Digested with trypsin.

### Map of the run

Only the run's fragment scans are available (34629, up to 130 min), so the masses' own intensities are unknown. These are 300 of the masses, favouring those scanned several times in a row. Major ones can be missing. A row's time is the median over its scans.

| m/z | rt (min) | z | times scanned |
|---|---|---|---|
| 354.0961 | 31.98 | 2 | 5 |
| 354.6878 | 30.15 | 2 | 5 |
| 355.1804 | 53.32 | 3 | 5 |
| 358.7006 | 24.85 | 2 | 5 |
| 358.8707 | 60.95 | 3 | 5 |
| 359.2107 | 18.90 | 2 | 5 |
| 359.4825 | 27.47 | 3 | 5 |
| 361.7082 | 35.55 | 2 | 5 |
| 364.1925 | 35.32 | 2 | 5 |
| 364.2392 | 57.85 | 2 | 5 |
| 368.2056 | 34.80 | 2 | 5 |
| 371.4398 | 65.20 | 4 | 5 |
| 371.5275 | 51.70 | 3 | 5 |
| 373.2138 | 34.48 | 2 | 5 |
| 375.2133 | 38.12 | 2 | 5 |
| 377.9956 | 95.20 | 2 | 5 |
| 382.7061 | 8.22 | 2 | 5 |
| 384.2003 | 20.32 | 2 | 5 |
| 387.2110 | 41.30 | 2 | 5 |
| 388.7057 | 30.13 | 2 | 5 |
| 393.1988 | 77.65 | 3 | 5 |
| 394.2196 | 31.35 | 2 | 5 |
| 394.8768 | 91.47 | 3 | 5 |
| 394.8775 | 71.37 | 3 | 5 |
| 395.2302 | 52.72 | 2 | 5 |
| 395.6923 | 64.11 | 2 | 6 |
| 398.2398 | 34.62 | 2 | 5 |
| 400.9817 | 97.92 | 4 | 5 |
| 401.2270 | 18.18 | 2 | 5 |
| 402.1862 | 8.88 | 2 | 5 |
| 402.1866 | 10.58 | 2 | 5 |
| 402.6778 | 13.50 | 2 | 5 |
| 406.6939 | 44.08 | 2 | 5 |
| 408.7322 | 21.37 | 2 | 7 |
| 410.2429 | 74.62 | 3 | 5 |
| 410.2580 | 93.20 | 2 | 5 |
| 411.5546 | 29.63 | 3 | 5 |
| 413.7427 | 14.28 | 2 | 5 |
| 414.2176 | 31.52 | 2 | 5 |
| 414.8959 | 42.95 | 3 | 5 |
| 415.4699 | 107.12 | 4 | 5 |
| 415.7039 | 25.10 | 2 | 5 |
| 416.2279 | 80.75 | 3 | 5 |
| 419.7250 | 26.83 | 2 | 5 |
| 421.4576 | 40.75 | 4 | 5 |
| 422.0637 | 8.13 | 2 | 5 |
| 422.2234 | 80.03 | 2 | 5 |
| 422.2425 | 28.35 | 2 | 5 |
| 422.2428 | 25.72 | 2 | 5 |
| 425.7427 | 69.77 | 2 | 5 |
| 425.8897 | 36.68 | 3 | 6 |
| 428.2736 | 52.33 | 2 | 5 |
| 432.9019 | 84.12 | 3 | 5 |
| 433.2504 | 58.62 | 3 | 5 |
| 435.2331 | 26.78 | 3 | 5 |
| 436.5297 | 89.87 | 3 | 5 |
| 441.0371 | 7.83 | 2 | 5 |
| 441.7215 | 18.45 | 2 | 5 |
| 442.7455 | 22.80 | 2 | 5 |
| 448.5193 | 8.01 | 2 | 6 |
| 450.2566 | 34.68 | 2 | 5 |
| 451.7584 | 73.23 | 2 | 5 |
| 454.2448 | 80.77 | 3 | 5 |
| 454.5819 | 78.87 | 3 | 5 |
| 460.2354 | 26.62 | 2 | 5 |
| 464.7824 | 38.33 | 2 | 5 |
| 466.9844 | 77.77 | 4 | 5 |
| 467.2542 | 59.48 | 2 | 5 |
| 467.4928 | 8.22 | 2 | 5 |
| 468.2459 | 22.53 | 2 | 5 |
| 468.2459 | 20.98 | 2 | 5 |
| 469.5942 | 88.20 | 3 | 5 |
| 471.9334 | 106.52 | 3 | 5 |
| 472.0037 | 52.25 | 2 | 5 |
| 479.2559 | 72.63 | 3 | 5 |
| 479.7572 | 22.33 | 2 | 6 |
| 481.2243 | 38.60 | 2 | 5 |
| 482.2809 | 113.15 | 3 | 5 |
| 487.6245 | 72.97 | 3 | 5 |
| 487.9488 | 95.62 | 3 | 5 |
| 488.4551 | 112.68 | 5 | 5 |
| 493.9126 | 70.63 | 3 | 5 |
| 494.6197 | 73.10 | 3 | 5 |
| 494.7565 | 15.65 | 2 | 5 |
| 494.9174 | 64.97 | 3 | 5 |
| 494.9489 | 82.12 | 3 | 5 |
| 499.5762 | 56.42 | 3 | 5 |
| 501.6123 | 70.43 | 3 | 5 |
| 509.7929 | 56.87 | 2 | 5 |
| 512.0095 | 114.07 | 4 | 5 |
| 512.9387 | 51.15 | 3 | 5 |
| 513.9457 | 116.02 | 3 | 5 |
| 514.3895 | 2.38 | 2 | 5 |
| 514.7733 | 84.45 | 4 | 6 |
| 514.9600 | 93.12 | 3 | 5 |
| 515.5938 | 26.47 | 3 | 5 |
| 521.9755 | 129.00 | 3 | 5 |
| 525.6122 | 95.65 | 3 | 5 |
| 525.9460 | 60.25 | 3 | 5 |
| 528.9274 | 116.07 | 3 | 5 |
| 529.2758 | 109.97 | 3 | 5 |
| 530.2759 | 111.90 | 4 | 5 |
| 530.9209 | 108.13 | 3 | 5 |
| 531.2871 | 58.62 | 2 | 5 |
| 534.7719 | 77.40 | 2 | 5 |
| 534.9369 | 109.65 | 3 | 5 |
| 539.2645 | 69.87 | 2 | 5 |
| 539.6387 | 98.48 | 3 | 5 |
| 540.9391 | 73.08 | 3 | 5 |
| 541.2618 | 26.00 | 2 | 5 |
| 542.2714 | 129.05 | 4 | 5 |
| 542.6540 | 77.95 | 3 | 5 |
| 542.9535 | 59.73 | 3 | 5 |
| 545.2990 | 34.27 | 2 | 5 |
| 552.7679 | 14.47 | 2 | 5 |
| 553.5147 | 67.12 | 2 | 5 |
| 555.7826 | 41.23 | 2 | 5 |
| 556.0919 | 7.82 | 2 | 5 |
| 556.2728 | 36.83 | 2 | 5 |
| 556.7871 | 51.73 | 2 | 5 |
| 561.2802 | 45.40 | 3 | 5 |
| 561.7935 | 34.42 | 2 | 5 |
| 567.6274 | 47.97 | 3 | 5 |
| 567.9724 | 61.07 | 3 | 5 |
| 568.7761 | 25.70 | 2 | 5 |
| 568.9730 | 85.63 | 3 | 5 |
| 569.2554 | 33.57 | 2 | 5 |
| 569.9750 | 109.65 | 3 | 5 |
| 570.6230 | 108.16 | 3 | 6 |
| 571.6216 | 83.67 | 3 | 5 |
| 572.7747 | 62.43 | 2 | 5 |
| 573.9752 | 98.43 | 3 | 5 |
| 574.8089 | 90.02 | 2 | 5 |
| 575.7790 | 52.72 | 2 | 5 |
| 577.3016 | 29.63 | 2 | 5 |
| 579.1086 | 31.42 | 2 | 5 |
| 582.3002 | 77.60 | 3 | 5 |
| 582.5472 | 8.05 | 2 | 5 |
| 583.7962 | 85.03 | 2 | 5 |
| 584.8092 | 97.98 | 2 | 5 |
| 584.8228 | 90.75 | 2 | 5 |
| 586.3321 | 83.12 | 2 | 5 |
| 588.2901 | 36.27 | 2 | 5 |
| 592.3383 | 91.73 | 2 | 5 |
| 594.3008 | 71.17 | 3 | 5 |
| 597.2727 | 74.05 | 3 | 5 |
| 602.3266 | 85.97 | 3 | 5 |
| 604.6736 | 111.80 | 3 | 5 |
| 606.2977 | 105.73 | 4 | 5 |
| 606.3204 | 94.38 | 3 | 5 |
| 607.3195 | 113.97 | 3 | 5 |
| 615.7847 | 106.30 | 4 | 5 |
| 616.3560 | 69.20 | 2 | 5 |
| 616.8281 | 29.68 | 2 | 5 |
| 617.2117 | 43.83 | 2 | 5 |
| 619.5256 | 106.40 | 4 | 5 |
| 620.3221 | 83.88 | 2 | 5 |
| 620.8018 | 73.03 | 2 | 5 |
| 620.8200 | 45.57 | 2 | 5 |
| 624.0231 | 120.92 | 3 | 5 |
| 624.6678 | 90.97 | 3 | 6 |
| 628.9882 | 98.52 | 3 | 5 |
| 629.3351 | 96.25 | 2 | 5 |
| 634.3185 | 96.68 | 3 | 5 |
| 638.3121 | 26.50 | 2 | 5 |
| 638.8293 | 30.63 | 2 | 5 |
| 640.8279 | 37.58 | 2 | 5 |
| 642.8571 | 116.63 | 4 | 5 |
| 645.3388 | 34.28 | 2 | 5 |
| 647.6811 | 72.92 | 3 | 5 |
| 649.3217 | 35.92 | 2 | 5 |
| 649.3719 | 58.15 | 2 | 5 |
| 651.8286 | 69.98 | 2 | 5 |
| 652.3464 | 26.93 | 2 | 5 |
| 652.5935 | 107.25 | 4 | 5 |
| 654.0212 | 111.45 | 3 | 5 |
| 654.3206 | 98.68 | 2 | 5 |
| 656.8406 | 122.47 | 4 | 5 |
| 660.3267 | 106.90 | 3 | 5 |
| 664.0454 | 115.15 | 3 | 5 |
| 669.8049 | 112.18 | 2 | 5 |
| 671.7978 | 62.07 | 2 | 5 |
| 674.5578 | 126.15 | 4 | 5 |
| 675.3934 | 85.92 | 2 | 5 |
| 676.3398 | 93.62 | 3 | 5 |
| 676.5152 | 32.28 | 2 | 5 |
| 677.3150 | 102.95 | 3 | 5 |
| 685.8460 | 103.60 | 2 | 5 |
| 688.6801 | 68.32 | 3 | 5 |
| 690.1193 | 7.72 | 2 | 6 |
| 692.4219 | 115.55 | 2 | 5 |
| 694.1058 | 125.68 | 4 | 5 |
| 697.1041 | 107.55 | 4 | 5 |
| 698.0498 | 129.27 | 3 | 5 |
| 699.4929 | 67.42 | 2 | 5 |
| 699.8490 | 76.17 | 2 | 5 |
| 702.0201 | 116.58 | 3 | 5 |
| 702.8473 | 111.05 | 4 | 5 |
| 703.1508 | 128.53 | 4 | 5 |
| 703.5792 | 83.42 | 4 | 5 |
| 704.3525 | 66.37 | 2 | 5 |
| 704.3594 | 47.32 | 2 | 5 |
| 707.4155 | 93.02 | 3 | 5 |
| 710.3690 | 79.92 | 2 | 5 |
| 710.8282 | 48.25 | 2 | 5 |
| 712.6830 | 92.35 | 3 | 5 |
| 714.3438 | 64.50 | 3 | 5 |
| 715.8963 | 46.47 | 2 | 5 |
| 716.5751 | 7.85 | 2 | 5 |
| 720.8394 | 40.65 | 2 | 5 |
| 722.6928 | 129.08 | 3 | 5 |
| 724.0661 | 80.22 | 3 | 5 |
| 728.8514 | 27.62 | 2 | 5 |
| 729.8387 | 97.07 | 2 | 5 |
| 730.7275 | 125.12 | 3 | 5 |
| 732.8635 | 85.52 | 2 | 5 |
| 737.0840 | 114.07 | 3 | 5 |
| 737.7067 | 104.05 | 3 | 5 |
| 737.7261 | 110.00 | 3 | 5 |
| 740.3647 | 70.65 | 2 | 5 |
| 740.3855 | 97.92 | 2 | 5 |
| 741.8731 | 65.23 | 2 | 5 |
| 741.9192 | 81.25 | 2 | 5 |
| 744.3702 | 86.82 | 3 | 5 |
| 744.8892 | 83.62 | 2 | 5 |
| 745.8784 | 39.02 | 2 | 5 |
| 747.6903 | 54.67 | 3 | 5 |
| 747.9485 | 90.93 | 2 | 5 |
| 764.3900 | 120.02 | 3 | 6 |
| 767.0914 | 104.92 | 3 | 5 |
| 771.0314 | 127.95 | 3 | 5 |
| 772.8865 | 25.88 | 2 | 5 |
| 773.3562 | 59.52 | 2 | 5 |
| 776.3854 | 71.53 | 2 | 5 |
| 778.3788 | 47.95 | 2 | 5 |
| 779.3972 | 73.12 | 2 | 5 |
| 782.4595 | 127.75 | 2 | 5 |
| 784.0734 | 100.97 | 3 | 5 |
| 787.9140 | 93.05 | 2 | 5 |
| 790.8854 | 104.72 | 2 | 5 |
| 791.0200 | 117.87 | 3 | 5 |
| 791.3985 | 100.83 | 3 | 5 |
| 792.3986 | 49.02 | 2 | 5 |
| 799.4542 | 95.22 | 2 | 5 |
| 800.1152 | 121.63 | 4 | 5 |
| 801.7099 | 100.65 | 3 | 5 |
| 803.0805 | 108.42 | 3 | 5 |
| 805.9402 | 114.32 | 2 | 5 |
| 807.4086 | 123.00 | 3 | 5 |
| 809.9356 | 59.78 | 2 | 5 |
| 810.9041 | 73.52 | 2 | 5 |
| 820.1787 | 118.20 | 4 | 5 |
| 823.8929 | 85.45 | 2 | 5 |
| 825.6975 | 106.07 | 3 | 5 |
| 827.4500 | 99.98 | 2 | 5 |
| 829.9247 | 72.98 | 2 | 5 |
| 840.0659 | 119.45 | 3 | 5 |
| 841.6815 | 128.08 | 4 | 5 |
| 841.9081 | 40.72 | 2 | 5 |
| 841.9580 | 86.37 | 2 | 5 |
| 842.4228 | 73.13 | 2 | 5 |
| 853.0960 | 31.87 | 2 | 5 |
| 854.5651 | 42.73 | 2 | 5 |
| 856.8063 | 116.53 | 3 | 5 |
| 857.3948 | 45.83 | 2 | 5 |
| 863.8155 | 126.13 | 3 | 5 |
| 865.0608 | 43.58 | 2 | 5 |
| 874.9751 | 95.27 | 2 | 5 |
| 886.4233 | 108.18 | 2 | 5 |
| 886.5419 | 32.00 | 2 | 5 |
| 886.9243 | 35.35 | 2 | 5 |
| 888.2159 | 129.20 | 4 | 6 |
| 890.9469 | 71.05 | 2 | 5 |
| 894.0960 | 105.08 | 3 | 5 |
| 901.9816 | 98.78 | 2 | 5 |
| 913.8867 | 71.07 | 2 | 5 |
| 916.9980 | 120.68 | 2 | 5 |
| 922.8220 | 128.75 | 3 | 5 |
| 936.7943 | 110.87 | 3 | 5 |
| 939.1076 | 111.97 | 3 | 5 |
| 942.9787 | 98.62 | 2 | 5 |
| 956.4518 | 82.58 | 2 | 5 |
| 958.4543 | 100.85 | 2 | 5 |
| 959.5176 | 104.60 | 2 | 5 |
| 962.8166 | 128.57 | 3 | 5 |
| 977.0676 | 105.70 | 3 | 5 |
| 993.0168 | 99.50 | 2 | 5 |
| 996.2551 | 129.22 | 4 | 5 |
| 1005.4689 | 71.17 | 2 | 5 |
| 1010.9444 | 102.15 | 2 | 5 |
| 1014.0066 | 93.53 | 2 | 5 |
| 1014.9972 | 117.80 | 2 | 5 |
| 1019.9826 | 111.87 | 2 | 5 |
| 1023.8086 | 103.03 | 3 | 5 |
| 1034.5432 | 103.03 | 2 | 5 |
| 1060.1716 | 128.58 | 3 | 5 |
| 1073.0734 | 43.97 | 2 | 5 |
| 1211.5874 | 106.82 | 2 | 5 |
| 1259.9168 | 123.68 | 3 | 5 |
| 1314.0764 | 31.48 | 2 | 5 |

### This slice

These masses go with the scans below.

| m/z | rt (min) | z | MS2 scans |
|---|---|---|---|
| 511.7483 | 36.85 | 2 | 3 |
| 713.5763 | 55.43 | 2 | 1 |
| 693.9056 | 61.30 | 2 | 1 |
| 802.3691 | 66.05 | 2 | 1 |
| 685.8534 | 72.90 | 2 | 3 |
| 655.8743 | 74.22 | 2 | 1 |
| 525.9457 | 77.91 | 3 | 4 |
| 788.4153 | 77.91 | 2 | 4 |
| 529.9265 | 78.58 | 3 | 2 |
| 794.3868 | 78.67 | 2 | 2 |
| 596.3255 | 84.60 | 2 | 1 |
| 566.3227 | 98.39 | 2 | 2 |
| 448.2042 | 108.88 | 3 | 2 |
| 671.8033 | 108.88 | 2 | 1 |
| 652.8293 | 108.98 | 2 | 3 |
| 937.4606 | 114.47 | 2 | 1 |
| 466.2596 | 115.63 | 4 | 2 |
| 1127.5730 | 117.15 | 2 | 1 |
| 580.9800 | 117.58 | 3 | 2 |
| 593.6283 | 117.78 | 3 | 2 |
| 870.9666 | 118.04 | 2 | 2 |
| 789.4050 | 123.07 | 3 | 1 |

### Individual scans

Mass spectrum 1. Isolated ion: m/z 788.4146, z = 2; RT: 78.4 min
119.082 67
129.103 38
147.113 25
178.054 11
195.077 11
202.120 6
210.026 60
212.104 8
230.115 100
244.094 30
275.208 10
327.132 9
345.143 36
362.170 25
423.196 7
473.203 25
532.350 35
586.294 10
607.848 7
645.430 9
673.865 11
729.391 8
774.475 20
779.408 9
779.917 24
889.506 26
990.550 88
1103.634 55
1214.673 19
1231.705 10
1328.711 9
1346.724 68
Fragment ions: 147.11 y1 +K, 275.21 y2 +K, 532.35 y5 +GSL, 645.43 y6 +L, 774.48 y7 +E, 889.51 y8 +D, 990.55 y9 +T, 1103.63 y10 +L, 1231.71 y11 +Q, 1346.72 y12 +D, 673.87 y12 2+, 230.12 b2 +TQ, 345.14 b3 +D, 473.20 b4 +Q, 586.29 b5 +L, 129.10 y1-H2O, 1214.67 y11-NH3, 1328.71 y12-H2O, 729.39 y13-NH3 2+, 212.10 b2-H2O, 327.13 b3-H2O, 202.12 a2, 779.41 parent-H2O 2+, 779.92 parent-NH3 2+, 244.09 int(QD)
Sequence: TQDQLTDELGSLKK - near certain, 99%

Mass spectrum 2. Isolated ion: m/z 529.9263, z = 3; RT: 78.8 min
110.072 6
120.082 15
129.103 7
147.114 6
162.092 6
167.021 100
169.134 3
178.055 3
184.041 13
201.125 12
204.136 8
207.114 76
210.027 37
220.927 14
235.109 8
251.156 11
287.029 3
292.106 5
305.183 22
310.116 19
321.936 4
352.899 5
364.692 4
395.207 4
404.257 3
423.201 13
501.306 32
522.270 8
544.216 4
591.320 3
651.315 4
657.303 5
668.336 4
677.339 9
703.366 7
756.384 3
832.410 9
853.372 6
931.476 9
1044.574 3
Fragment ions: 147.11 y1 +K, 204.14 y2 +G, 305.18 y3 +T, 404.26 y4 +V, 501.31 y5 +P, 251.16 y5 2+, 703.37 y7 +SD, 832.41 y8 +E, 931.48 y9 +V, 591.32 y11 2+ +HL, 677.34 y13 2+ +GD, 235.11 b2 +SF, 544.22 b5 +GDH, 657.30 b6 +L, 129.10 y1-H2O, 668.34 y13-H2O 2+, 207.11 a2, 201.13 int(VT), 310.12 int(GDH), 423.20 int(GDHL), 110.07 immonium H, 120.08 immonium F
Sequence: SFGDHLVESDPVTGK - near certain, 99%

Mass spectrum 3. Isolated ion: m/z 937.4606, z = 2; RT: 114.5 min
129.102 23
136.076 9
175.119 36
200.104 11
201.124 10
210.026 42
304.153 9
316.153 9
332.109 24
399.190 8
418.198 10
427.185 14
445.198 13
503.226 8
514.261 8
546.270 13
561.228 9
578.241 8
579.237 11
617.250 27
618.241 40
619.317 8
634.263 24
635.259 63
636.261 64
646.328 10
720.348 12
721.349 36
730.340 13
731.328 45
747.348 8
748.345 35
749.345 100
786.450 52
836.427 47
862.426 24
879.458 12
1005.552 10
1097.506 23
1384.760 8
Fragment ions: -
Sequence: no reliable match

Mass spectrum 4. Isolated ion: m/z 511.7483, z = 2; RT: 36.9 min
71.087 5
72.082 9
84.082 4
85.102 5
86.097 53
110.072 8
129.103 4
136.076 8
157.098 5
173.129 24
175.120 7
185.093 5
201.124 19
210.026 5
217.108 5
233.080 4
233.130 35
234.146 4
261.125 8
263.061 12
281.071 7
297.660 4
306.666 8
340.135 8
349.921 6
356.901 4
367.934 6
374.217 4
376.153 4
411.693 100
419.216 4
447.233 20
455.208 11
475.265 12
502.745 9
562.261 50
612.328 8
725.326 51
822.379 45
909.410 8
Fragment ions: 175.12 y1 +R, 447.23 y4 +SNA, 562.26 y5 +D, 725.33 y6 +Y, 822.38 y7 +P, 411.69 y7 2+, 909.41 y8 +S, 455.21 y8 2+, 201.12 b2 +IS, 173.13 a2, 502.75 parent-H2O 2+, 157.10 int(SP-CO), 185.09 int(SP), 233.13 int(PY-CO), 261.13 int(PY), 376.15 int(PYD), 86.10 immonium L/I, 136.08 immonium Y
Sequence: ISPYDSNAR - near certain, 99%

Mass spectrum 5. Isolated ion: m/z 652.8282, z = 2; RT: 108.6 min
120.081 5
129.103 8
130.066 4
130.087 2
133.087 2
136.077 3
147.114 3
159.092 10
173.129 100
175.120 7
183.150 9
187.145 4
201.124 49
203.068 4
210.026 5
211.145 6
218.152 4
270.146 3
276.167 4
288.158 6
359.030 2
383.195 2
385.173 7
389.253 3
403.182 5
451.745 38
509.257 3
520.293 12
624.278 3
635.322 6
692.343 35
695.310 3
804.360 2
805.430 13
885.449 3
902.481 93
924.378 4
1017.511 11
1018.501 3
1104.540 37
Fragment ions: 175.12 y1 +R, 276.17 y2 +T, 389.25 y3 +L, 520.29 y4 +M, 635.32 y5 +D, 692.34 y6 +G, 805.43 y7 +L, 902.48 y8 +P, 451.75 y8 2+, 1017.51 y9 +D, 509.26 y9 2+, 1104.54 y10 +S, 201.12 b2 +SL, 288.16 b3 +S, 403.18 b4 +D, 885.45 y8-NH3, 270.15 b3-H2O, 385.17 b4-H2O, 173.13 a2, 183.15 int(PL-CO), 203.07 int(SD), 211.15 int(PL), 383.20 int(DPLG)
Sequence: SLSDPLGDMLTR - near certain, 99%

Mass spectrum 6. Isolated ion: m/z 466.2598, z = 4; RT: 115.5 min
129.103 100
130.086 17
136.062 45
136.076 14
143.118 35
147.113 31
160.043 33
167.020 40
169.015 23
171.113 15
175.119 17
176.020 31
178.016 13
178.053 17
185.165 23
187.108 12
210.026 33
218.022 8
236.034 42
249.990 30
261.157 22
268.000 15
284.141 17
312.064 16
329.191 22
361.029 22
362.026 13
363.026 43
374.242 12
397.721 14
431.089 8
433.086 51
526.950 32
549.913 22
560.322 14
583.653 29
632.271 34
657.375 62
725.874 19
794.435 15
Fragment ions: 147.11 y1 +K, 261.16 y2 +N, 374.24 y3 +I, 560.32 y4 +W, 657.38 y5 +P, 329.19 y5 2+, 794.44 y6 +H, 397.72 y6 2+, 725.87 y12 2+, 526.95 y13 3+ +K, 583.65 y15 3+ +GL, 171.11 b2 +LG, 129.10 y1-H2O, 130.09 y1-NH3, 143.12 a2
Sequence: LGLKEDEAIVHPWINK - near certain, 99%

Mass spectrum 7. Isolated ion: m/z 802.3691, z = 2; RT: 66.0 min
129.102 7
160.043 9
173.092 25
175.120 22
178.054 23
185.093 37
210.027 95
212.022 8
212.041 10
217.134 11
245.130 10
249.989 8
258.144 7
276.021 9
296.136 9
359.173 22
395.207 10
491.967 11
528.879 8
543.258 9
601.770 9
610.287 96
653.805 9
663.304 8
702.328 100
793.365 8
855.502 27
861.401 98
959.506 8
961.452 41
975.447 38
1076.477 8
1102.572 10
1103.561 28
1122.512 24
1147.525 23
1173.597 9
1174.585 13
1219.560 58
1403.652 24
Fragment ions: 175.12 y1 +R, 663.30 y5, 861.40 y7 +PT, 975.45 y8 +N, 1122.51 y9 +F, 1219.56 y10 +P, 610.29 y10 2+, 653.81 y11 2+ +S, 1403.65 y12 +P, 702.33 y12 2+, 601.77 y10-NH3 2+, 173.09 a2, 793.37 parent-H2O 2+, 185.09 int(PS), 217.13 int(PF-CO), 245.13 int(PF), 359.17 int(PFN), 543.26 int(PSPFN)
Sequence: AEPSPFNPTTEEER - near certain, 98%

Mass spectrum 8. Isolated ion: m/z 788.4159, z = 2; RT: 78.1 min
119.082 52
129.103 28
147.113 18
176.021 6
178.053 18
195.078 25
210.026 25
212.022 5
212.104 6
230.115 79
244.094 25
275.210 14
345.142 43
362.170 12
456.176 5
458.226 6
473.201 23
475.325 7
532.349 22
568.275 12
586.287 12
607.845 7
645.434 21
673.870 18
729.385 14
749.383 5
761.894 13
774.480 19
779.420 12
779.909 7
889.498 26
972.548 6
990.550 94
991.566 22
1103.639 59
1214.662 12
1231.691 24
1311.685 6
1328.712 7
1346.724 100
Same precursor as scan 1 and at about the same time. Shared peaks include that scan's y6, y7, y8, y9, y10, y11, y12 and y12 2+.
Fragment ions: 147.11 y1 +K, 275.21 y2 +K, 475.33 y4 +SL, 532.35 y5 +G, 645.43 y6 +L, 774.48 y7 +E, 889.50 y8 +D, 990.55 y9 +T, 1103.64 y10 +L, 1231.69 y11 +Q, 1346.72 y12 +D, 673.87 y12 2+, 230.12 b2 +TQ, 345.14 b3 +D, 473.20 b4 +Q, 586.29 b5 +L, 129.10 y1-H2O, 972.55 y9-H2O, 1214.66 y11-NH3, 607.85 y11-NH3 2+, 1328.71 y12-H2O, 729.39 y13-NH3 2+, 212.10 b2-H2O, 456.18 b4-NH3, 568.28 b5-H2O, 779.42 parent-H2O 2+, 779.91 parent-NH3 2+, 244.09 int(QD), 458.23 int(DQLT)
Sequence: TQDQLTDELGSLKK - near certain, 99%

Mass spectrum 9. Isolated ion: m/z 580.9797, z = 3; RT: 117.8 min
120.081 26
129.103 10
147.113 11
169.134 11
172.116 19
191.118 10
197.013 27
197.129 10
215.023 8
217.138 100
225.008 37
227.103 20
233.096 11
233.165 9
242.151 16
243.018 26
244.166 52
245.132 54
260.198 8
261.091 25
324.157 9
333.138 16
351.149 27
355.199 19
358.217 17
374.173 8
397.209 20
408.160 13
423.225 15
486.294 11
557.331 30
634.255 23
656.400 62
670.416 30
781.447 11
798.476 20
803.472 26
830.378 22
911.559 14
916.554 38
Fragment ions: 147.11 y1 +K, 244.17 y2 +P, 486.29 y4 +IE, 557.33 y5 +A, 670.42 y6 +I, 798.48 y7 +Q, 911.56 y8 +I, 261.09 b2 +ME, 408.16 b3 +F, 634.26 b5 +PE, 830.38 b7 +PV, 129.10 y1-H2O, 355.20 y3-H2O, 781.45 y7-NH3, 233.10 a2, 324.16 int(PEP), 374.17 int(EFP), 423.23 int(PEPV), 120.08 immonium F
Sequence: MEFPEPVIQIAIEPK - near certain, 99%

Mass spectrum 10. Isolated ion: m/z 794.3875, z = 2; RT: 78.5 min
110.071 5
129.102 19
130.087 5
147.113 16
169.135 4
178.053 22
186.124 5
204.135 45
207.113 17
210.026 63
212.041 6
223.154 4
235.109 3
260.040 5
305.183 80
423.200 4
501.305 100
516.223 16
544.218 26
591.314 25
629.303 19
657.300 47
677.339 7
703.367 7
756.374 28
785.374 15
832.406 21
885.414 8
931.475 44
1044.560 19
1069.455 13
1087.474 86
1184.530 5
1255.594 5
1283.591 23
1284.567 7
The same neutral mass as scan 2, in a different charge state and at about the same time. Recurring here: scan 2's y2, y3, y5, y7, y8, y9, y11 2+ and y13 2+.
Fragment ions: 147.11 y1 +K, 204.14 y2 +G, 305.18 y3 +T, 501.31 y5 +PV, 703.37 y7 +SD, 832.41 y8 +E, 931.48 y9 +V, 1044.56 y10 +L, 591.31 y11 2+ +H, 677.34 y13 2+ +GD, 235.11 b2 +SF, 544.22 b5 +GDH, 657.30 b6 +L, 756.37 b7 +V, 885.41 b8 +E, 1087.47 b10 +SD, 1184.53 b11 +P, 1283.59 b12 +V, 129.10 y1-H2O, 130.09 y1-NH3, 186.12 y2-H2O, 1069.46 b10-H2O, 207.11 a2, 516.22 a5, 629.30 a6, 1255.59 a12, 423.20 int(GDHL), 110.07 immonium H
Sequence: SFGDHLVESDPVTGK - near certain, 99%

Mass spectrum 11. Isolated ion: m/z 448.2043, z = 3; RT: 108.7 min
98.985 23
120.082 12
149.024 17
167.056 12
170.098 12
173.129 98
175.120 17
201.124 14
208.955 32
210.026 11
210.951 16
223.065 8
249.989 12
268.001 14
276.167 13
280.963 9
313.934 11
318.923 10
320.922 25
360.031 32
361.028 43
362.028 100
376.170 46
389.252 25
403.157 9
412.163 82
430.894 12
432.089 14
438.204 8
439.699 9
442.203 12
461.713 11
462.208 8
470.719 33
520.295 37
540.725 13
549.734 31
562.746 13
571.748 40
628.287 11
Compared with scan 5, the neutral mass is about 37.95 Da heavier. Recurring here: that scan's b2, y1, y2, y3 and y4. Shifted by that mass, divided by the ion's charge: that scan's y8 2+ to 470.72.
Fragment ions: 175.12 y1 +R, 276.17 y2 +T, 389.25 y3 +L, 520.30 y4 +M, 470.72 y8 2+, 571.75 y10 2+ +SD, 628.29 y11 2+ +L, 201.12 b2 +SL, 461.71 y8-H2O 2+, 462.21 y8-NH3 2+, 562.75 y10-H2O 2+, 173.13 a2, 442.20 parent-H2O 3+
Sequence: SLSDPLGDMLTR, carrying a calcium ion in place of two protons (+37.947 Da) at an undetermined site - very likely, 90%

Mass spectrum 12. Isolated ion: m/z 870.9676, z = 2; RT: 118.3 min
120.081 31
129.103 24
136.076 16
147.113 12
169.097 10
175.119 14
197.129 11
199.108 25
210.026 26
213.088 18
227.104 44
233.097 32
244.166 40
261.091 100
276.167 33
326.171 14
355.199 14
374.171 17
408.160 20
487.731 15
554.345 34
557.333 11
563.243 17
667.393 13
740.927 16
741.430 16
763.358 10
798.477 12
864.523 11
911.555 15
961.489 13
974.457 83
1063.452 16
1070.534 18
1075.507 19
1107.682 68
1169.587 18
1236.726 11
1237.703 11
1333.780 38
Same neutral mass as scan 9, at another charge. Recurring here: that scan's b2, b3, y1, y2, y5, y7 and y8.
Fragment ions: 147.11 y1 +K, 244.17 y2 +P, 557.33 y5 +AIE, 798.48 y7 +QI, 911.56 y8 +I, 1107.68 y10 +PV, 554.35 y10 2+, 1236.73 y11 +E, 1333.78 y12 +P, 667.39 y12 2+, 740.93 y13 2+ +F, 261.09 b2 +ME, 408.16 b3 +F, 129.10 y1-H2O, 355.20 y3-H2O, 233.10 a2, 197.13 int(PV), 199.11 int(PE-CO), 227.10 int(PE), 326.17 int(EPV), 374.17 int(EFP), 120.08 immonium F, 741.43 y13 2+ isotope
Sequence: MEFPEPVIQIAIEPK - near certain, 99%

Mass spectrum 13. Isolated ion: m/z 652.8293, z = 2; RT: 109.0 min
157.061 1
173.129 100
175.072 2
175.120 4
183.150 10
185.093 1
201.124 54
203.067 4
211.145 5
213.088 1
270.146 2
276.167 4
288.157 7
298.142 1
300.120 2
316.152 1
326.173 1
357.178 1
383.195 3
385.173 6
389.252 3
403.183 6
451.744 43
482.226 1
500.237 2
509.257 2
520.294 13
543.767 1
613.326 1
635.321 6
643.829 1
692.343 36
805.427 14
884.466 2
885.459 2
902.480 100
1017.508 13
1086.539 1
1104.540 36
Same precursor as scan 5 and at about the same time. Shared peaks include that scan's y5, y6, y7, y8, y8 2+, y9, y9 2+ and y10.
Fragment ions: 175.12 y1 +R, 276.17 y2 +T, 389.25 y3 +L, 520.29 y4 +M, 635.32 y5 +D, 692.34 y6 +G, 805.43 y7 +L, 902.48 y8 +P, 451.74 y8 2+, 1017.51 y9 +D, 509.26 y9 2+, 1104.54 y10 +S, 201.12 b2 +SL, 288.16 b3 +S, 403.18 b4 +D, 500.24 b5 +P, 613.33 b6 +L, 884.47 y8-H2O, 885.46 y8-NH3, 1086.54 y10-H2O, 543.77 y10-H2O 2+, 270.15 b3-H2O, 385.17 b4-H2O, 482.23 b5-H2O, 173.13 a2, 643.83 parent-H2O 2+, 175.07 int(SD-CO), 183.15 int(PL-CO), 185.09 int(DP-CO), 203.07 int(SD), 211.15 int(PL), 213.09 int(DP), 298.14 int(LSD-H2O), 300.12 int(SDP), 316.15 int(LSD), 326.17 int(DPL), 383.20 int(DPLG)
Sequence: SLSDPLGDMLTR - near certain, 99%

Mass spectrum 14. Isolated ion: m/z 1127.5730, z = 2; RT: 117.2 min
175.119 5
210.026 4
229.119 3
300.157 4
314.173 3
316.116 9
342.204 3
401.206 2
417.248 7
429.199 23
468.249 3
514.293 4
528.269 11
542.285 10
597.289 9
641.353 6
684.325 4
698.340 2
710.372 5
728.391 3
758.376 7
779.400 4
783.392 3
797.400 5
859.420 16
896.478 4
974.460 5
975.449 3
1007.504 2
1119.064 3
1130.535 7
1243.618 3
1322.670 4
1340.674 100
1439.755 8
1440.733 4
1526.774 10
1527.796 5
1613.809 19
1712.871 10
Fragment ions: 175.12 y1 +R, 417.25 y3 +LE, 758.38 y6 +PED, 859.42 y7 +T, 1130.54 y10 +GVD, 1243.62 y11 +L, 1340.67 y12 +P, 1439.76 y13 +V, 1526.77 y14 +S, 1613.81 y15 +S, 1712.87 y16 +V, 229.12 b2 +ID, 300.16 b3 +A, 429.20 b4 +E, 542.29 b5 +I, 641.35 b6 +V, 728.39 b7 +S, 1322.67 y12-H2O, 710.37 b7-H2O, 797.40 b8-H2O, 896.48 b9-H2O, 401.21 a4, 514.29 a5, 1119.06 parent-NH3 2+, 314.17 int(AEI), 316.12 int(DAE), 342.20 int(EIV)
Sequence: IDAEIVSSVPLGVDTPEDLER - near certain, 99%

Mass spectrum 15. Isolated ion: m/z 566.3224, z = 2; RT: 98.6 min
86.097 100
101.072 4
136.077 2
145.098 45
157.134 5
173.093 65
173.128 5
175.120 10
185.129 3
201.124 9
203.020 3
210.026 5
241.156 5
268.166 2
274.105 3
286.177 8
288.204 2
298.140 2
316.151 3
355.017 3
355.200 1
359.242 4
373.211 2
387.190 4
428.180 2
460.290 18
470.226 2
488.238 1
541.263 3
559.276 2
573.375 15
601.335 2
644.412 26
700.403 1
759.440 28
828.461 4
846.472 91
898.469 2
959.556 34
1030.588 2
Fragment ions: 175.12 y1 +R, 288.20 y2 +L, 359.24 y3 +A, 460.29 y4 +T, 573.38 y5 +I, 644.41 y6 +A, 759.44 y7 +D, 846.47 y8 +S, 959.56 y9 +I, 1030.59 y10 +A, 173.09 b2 +TA, 286.18 b3 +I, 373.21 b4 +S, 488.24 b5 +D, 559.28 b6 +A, 828.46 y8-H2O, 268.17 b3-H2O, 355.20 b4-H2O, 470.23 b5-H2O, 541.26 b6-H2O, 145.10 a2, 157.13 int(AI-CO), 173.13 int(IS-CO), 185.13 int(AI), 201.12 int(IS), 274.11 int(SDA), 298.14 int(ISD-H2O), 316.15 int(ISD), 387.19 int(AISD), 86.10 immonium L/I
Sequence: TAISDAITALR - near certain, 99%

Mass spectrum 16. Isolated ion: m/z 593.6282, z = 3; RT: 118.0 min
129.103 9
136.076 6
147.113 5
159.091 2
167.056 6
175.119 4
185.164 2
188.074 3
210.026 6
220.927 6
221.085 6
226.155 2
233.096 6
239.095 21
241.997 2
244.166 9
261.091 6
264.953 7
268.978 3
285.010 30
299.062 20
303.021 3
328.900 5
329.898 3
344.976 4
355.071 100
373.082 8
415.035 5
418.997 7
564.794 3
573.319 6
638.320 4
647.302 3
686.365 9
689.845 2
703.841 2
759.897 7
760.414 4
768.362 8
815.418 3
Fragment ions: 147.11 y1 +K, 244.17 y2 +P, 573.32 y10 2+, 686.37 y12 2+ +PE, 759.90 y13 2+ +F, 261.09 b2 +ME, 129.10 y1-H2O, 226.16 y2-H2O, 815.42 y14-H2O 2+, 233.10 a2
Sequence: MEFPEPVIQIAIEPK, carrying a calcium ion in place of two protons (+37.947 Da) at an undetermined site - toss-up, 40% / something unlisted - toss-up, 60%

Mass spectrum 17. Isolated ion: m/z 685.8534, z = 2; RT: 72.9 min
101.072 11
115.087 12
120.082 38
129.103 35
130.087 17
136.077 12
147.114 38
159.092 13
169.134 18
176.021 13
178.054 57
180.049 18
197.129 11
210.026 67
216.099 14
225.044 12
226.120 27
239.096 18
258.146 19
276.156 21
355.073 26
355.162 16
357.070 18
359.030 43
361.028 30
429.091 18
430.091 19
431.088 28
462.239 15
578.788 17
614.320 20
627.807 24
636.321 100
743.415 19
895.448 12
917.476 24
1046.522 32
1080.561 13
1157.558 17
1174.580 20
Fragment ions: 147.11 y1 +K, 276.16 y2 +E, 462.24 y3 +W, 743.42 y6 +PLA, 917.48 y8 +SS, 1046.52 y9 +E, 1174.58 y10 +Q, 636.32 y11 2+ +P, 197.13 b2 +VP, 129.10 y1-H2O, 130.09 y1-NH3, 258.15 y2-H2O, 1157.56 y10-NH3, 578.79 y10-H2O 2+, 627.81 y11-NH3 2+, 169.13 a2, 226.12 int(PQ), 355.16 int(PQE), 101.07 immonium Q, 159.09 immonium W
Sequence: VPQESSPLAWEK - near certain, 99%

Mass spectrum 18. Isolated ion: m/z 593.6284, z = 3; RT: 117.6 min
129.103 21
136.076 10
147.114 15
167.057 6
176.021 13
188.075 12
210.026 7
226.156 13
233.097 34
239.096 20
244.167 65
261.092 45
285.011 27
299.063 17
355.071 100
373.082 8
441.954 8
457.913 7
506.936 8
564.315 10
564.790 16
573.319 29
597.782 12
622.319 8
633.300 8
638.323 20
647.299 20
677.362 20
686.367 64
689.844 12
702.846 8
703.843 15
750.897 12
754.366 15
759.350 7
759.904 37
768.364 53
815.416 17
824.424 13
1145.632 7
Fragment ions: -
Sequence: unassigned

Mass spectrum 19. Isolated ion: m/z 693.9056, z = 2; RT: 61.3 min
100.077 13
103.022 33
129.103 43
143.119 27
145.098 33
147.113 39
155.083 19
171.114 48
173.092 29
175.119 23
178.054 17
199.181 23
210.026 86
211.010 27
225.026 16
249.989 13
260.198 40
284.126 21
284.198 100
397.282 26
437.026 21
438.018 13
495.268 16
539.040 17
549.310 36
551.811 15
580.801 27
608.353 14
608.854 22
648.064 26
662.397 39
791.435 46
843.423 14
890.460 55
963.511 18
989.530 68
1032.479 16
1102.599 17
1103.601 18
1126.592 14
Fragment ions: 147.11 y1 +K, 260.20 y2 +I, 890.46 y8, 989.53 y9 +V, 495.27 y9 2+, 551.81 y10 2+ +I, 608.35 y11 2+ +L, 171.11 b2 +AV, 284.20 b3 +L, 397.28 b4 +I, 129.10 y1-H2O, 143.12 a2, 608.85 y11 2+ isotope
Sequence: AVLIVSGKNEDIK with an M+1 precursor - near certain, 99%

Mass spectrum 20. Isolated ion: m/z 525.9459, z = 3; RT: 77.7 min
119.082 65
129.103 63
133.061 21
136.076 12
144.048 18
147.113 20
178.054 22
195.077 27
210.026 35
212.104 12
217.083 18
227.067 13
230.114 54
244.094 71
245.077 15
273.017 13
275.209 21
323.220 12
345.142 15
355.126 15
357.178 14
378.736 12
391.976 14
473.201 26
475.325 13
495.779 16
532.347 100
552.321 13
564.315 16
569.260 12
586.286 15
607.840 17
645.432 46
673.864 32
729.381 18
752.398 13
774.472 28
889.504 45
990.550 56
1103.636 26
The same neutral mass as scan 1, at another charge. Recurring here: scan 1's y2, y5, y6, y7, y8, y9, y10 and y12 2+.
Fragment ions: 147.11 y1 +K, 275.21 y2 +K, 475.33 y4 +SL, 532.35 y5 +G, 645.43 y6 +L, 323.22 y6 2+, 774.47 y7 +E, 889.50 y8 +D, 990.55 y9 +T, 495.78 y9 2+, 1103.64 y10 +L, 552.32 y10 2+, 673.86 y12 2+ +DQ, 230.11 b2 +TQ, 345.14 b3 +D, 473.20 b4 +Q, 586.29 b5 +L, 129.10 y1-H2O, 378.74 y7-H2O 2+, 607.84 y11-NH3 2+, 729.38 y13-NH3 2+, 212.10 b2-H2O, 569.26 b5-NH3, 217.08 int(TD), 227.07 int(DE-H2O), 244.09 int(QD), 245.08 int(DE), 357.18 int(DQL)
Sequence: TQDQLTDELGSLKK - near certain, 99%

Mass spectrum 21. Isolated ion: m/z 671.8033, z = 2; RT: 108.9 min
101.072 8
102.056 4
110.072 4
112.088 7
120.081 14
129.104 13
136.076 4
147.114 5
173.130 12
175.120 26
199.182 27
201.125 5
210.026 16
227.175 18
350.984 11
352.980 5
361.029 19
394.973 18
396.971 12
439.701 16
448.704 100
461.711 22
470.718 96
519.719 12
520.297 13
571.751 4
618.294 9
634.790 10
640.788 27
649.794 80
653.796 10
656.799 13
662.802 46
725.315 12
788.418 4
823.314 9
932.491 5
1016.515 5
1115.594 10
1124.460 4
Fragment ions: -
Sequence: no confident match

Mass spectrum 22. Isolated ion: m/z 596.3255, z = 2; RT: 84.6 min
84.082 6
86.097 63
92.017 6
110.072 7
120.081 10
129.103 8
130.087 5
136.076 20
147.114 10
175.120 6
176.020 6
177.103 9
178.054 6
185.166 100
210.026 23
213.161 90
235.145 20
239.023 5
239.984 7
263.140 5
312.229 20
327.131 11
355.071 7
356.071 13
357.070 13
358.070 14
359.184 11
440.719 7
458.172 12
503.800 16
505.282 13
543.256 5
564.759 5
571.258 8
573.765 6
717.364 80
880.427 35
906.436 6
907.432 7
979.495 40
Fragment ions: 147.11 y1 +K, 505.28 y4 +NML, 717.36 y6 +PD, 359.18 y6 2+, 880.43 y7 +Y, 440.72 y7 2+, 979.50 y8 +V, 213.16 b2 +LV, 312.23 b3 +V, 129.10 y1-H2O, 130.09 y1-NH3, 185.17 a2, 235.15 int(VY-CO), 263.14 int(VY), 327.13 int(PDN), 458.17 int(PDNM), 571.26 int(PDNML), 84.08 immonium K-NH3, 86.10 immonium L/I, 136.08 immonium Y
Sequence: LVVYPDNMLK - near certain, 99%

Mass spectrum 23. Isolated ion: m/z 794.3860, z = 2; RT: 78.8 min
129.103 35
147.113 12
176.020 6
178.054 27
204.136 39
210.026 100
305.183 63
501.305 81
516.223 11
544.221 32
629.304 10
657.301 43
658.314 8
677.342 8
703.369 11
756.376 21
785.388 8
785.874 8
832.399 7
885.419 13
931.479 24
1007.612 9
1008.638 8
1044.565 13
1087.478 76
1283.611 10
Same neutral mass as scan 2, in a different charge state and at about the same time. Shared peaks include scan 2's y1, y2, y3, y5, y7, y8, y9 and y13 2+.
Fragment ions: 147.11 y1 +K, 204.14 y2 +G, 305.18 y3 +T, 501.31 y5 +PV, 703.37 y7 +SD, 832.40 y8 +E, 931.48 y9 +V, 1044.57 y10 +L, 677.34 y13 2+ +GDH, 544.22 b5, 657.30 b6 +L, 756.38 b7 +V, 885.42 b8 +E, 1087.48 b10 +SD, 1283.61 b12 +PV, 129.10 y1-H2O, 516.22 a5, 629.30 a6, 785.39 parent-H2O 2+, 785.87 parent-NH3 2+
Sequence: SFGDHLVESDPVTGK - near certain, 99%

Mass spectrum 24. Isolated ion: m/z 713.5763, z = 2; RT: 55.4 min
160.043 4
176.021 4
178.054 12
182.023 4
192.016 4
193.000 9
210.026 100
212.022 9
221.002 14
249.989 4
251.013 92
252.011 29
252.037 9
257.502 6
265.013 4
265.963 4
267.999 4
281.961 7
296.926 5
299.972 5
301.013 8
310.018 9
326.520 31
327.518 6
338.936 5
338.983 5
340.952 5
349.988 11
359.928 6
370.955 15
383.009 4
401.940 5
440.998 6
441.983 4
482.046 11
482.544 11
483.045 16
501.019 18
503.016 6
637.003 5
Fragment ions: -
Sequence: unknown

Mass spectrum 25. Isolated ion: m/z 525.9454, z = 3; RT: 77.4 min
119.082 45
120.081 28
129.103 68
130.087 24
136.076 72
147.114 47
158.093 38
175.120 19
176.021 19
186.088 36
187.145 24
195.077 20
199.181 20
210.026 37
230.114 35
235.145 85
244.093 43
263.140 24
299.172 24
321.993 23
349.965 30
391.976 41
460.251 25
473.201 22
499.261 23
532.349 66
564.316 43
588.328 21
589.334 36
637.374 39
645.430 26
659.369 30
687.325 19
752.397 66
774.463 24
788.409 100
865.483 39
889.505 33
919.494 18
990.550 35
The same neutral mass as scan 1, at another charge. Shared peaks include scan 1's b2, b4, y1, y5, y6, y8 and y9.
Fragment ions: 147.11 y1 +K, 532.35 y5, 645.43 y6 +L, 889.51 y8 +DE, 990.55 y9 +T, 230.11 b2 +TQ, 473.20 b4 +DQ, 687.33 b6 +LT, 129.10 y1-H2O, 130.09 y1-NH3
Sequence: TQDQLTDELGSLKK - near certain, 99%

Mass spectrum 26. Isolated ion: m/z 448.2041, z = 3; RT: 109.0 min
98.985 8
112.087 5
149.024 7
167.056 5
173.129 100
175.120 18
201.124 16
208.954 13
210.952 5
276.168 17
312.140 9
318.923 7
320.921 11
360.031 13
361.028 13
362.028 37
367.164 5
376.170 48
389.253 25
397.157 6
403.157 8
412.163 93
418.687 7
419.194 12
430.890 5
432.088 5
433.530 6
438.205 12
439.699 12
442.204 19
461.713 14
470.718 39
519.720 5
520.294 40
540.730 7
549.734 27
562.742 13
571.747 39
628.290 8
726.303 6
Same precursor as scan 11 and at about the same time. A modification may sit on another residue here, which would move the fragments between the two sites. The peaks in common include that scan's b2, y1, y2, y3, y4, y10 2+ and y11 2+.
Fragment ions: 175.12 y1 +R, 276.17 y2 +T, 389.25 y3 +L, 520.29 y4 +M, 571.75 y10 2+, 628.29 y11 2+ +L, 419.19 y11 3+, 201.12 b2 +SL, 519.72 y9-NH3 2+, 562.74 y10-H2O 2+, 173.13 a2, 442.20 parent-H2O 3+, 112.09 immonium R-NH3
Sequence: SLSDPLGDMLTR with a calcium ion in place of two protons (+37.947 Da); the site is not settled - very likely, 90%

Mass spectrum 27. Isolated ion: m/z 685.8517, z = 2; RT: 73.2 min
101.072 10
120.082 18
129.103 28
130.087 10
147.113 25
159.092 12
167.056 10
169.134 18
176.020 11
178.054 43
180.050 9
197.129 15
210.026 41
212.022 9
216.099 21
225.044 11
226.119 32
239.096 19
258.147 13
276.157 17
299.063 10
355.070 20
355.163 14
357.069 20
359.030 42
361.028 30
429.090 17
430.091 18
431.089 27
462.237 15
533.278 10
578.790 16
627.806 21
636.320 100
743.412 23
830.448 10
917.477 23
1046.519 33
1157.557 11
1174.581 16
The same precursor as scan 17 and at about the same time. The peaks in common include scan 17's y1, y2, y3, y6, y8, y9, y10 and y11 2+.
Fragment ions: 147.11 y1 +K, 276.16 y2 +E, 462.24 y3 +W, 533.28 y4 +A, 743.41 y6 +PL, 830.45 y7 +S, 917.48 y8 +S, 1046.52 y9 +E, 1174.58 y10 +Q, 636.32 y11 2+ +P, 197.13 b2 +VP, 129.10 y1-H2O, 130.09 y1-NH3, 258.15 y2-H2O, 1157.56 y10-NH3, 578.79 y10-H2O 2+, 627.81 y11-NH3 2+, 169.13 a2, 226.12 int(PQ), 355.16 int(PQE), 101.07 immonium Q, 159.09 immonium W
Sequence: VPQESSPLAWEK - near certain, 99%

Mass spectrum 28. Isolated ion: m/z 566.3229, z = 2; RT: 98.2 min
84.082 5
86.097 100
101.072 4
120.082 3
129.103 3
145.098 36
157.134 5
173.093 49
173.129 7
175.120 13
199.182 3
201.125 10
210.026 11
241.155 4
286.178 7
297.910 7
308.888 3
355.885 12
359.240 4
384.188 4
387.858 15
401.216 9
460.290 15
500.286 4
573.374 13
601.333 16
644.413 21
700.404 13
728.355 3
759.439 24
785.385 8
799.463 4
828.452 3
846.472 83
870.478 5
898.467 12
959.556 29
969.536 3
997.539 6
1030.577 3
The same precursor as scan 15 and at about the same time. Shared peaks include that scan's y1, y3, y4, y5, y6, y7, y8 and y9.
Fragment ions: 175.12 y1 +R, 359.24 y3 +AL, 460.29 y4 +T, 573.37 y5 +I, 644.41 y6 +A, 759.44 y7 +D, 846.47 y8 +S, 959.56 y9 +I, 173.09 b2 +TA, 286.18 b3 +I, 145.10 a2, 173.13 int(IS-CO), 201.13 int(IS), 86.10 immonium L/I
Sequence: TAISDAITALR - near certain, 99%

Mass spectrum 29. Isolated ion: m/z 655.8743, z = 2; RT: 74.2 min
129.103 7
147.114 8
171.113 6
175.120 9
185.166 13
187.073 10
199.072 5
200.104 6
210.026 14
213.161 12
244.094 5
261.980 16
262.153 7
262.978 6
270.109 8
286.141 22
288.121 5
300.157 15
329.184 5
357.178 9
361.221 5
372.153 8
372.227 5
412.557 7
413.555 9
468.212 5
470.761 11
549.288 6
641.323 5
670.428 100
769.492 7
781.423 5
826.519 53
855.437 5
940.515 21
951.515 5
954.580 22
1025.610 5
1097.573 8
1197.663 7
Fragment ions: 175.12 y1 +R, 262.15 y2 +S, 361.22 y3 +V, 670.43 y6 +PIV, 769.49 y7 +V, 826.52 y8 +G, 954.58 y9 +Q, 1025.61 y10 +A, 1197.66 y12 +GD, 171.11 b2 +IG, 286.14 b3 +D, 357.18 b4 +A, 641.32 b7 +QGV, 468.21 b5-NH3, 329.18 a4, 185.17 int(IV-CO), 187.07 int(DA), 200.10 int(AQ), 213.16 int(IV), 244.09 int(GDA), 372.15 int(GDAQ)
Sequence: IGDAQGVPIVVSR - near certain, 99%

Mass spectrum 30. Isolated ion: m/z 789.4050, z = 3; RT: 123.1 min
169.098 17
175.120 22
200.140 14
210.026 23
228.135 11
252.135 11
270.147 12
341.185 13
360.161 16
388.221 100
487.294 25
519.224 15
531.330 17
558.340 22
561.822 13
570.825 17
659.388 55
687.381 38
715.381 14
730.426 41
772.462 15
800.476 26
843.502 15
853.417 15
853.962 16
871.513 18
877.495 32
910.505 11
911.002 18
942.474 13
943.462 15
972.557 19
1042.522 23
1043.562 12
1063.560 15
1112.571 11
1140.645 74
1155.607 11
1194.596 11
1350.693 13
Fragment ions: 388.22 y4, 487.29 y5 +V, 772.46 y8 +ATL, 843.50 y9 +A, 853.96 y16 2+, 910.51 y17 2+ +L, 341.19 int(VPSG), 911.00 y17 2+ isotope
Sequence: STDGWLGITDKYWAATLVPSGK - very likely, 90%
Probably co-isolated: ASAGQQEITGVLM[+15.9949]DAFAGAGTVVR, 3+, precursor 789.07. Ions: 175.12 y1, 531.33 y5, 659.39 y7, 730.43 y8, 877.50 y9, 1042.52 b11, 1063.56 y11, 1155.61 b12

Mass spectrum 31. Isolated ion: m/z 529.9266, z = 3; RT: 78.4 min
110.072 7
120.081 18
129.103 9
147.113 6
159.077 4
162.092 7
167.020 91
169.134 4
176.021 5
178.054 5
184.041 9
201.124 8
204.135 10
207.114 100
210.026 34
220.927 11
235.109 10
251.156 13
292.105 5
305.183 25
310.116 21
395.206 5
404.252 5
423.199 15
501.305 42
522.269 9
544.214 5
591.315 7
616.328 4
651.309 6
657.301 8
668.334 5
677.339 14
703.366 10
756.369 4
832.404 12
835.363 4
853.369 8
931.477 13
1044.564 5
Same neutral mass as scan 23, in a different charge state and at about the same time. The peaks in common include that scan's y2, y3, y5, y7, y8, y9, y10 and y13 2+.
Fragment ions: 147.11 y1 +K, 204.14 y2 +G, 305.18 y3 +T, 404.25 y4 +V, 501.31 y5 +P, 251.16 y5 2+, 616.33 y6 +D, 703.37 y7 +S, 832.40 y8 +E, 931.48 y9 +V, 1044.56 y10 +L, 591.32 y11 2+ +H, 677.34 y13 2+ +GD, 235.11 b2 +SF, 544.21 b5 +GDH, 657.30 b6 +L, 756.37 b7 +V, 129.10 y1-H2O, 668.33 y13-H2O 2+, 207.11 a2, 159.08 int(TG), 201.12 int(VT), 310.12 int(GDH), 423.20 int(GDHL), 110.07 immonium H, 120.08 immonium F
Sequence: SFGDHLVESDPVTGK - near certain, 99%

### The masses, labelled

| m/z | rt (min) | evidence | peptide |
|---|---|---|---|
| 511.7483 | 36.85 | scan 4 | ISPYDSNAR |
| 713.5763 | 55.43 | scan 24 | unknown |
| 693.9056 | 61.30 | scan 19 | AVLIVSGKNEDIK with an M+1 precursor |
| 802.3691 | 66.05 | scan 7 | AEPSPFNPTTEEER |
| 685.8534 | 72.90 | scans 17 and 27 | VPQESSPLAWEK |
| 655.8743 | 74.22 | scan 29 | IGDAQGVPIVVSR |
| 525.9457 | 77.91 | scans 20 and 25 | TQDQLTDELGSLKK |
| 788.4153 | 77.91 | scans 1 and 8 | TQDQLTDELGSLKK |
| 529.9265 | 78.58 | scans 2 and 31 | SFGDHLVESDPVTGK |
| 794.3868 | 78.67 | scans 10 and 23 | SFGDHLVESDPVTGK |
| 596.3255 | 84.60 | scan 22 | LVVYPDNMLK |
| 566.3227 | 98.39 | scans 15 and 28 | TAISDAITALR |
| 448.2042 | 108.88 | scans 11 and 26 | SLSDPLGDMLTR and a calcium ion in place of two protons (+37.947 Da), position not fixed by the fragments |
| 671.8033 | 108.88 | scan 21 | unknown |
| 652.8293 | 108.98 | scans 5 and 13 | SLSDPLGDMLTR |
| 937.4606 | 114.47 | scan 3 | unknown |
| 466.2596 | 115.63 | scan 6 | LGLKEDEAIVHPWINK |
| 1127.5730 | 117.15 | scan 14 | IDAEIVSSVPLGVDTPEDLER |
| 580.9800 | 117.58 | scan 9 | MEFPEPVIQIAIEPK |
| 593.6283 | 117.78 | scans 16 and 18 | MEFPEPVIQIAIEPK with a calcium ion in place of two protons (+37.947 Da) (unlocalised) (only a guess) |
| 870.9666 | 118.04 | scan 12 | MEFPEPVIQIAIEPK |
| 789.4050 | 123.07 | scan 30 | STDGWLGITDKYWAATLVPSGK |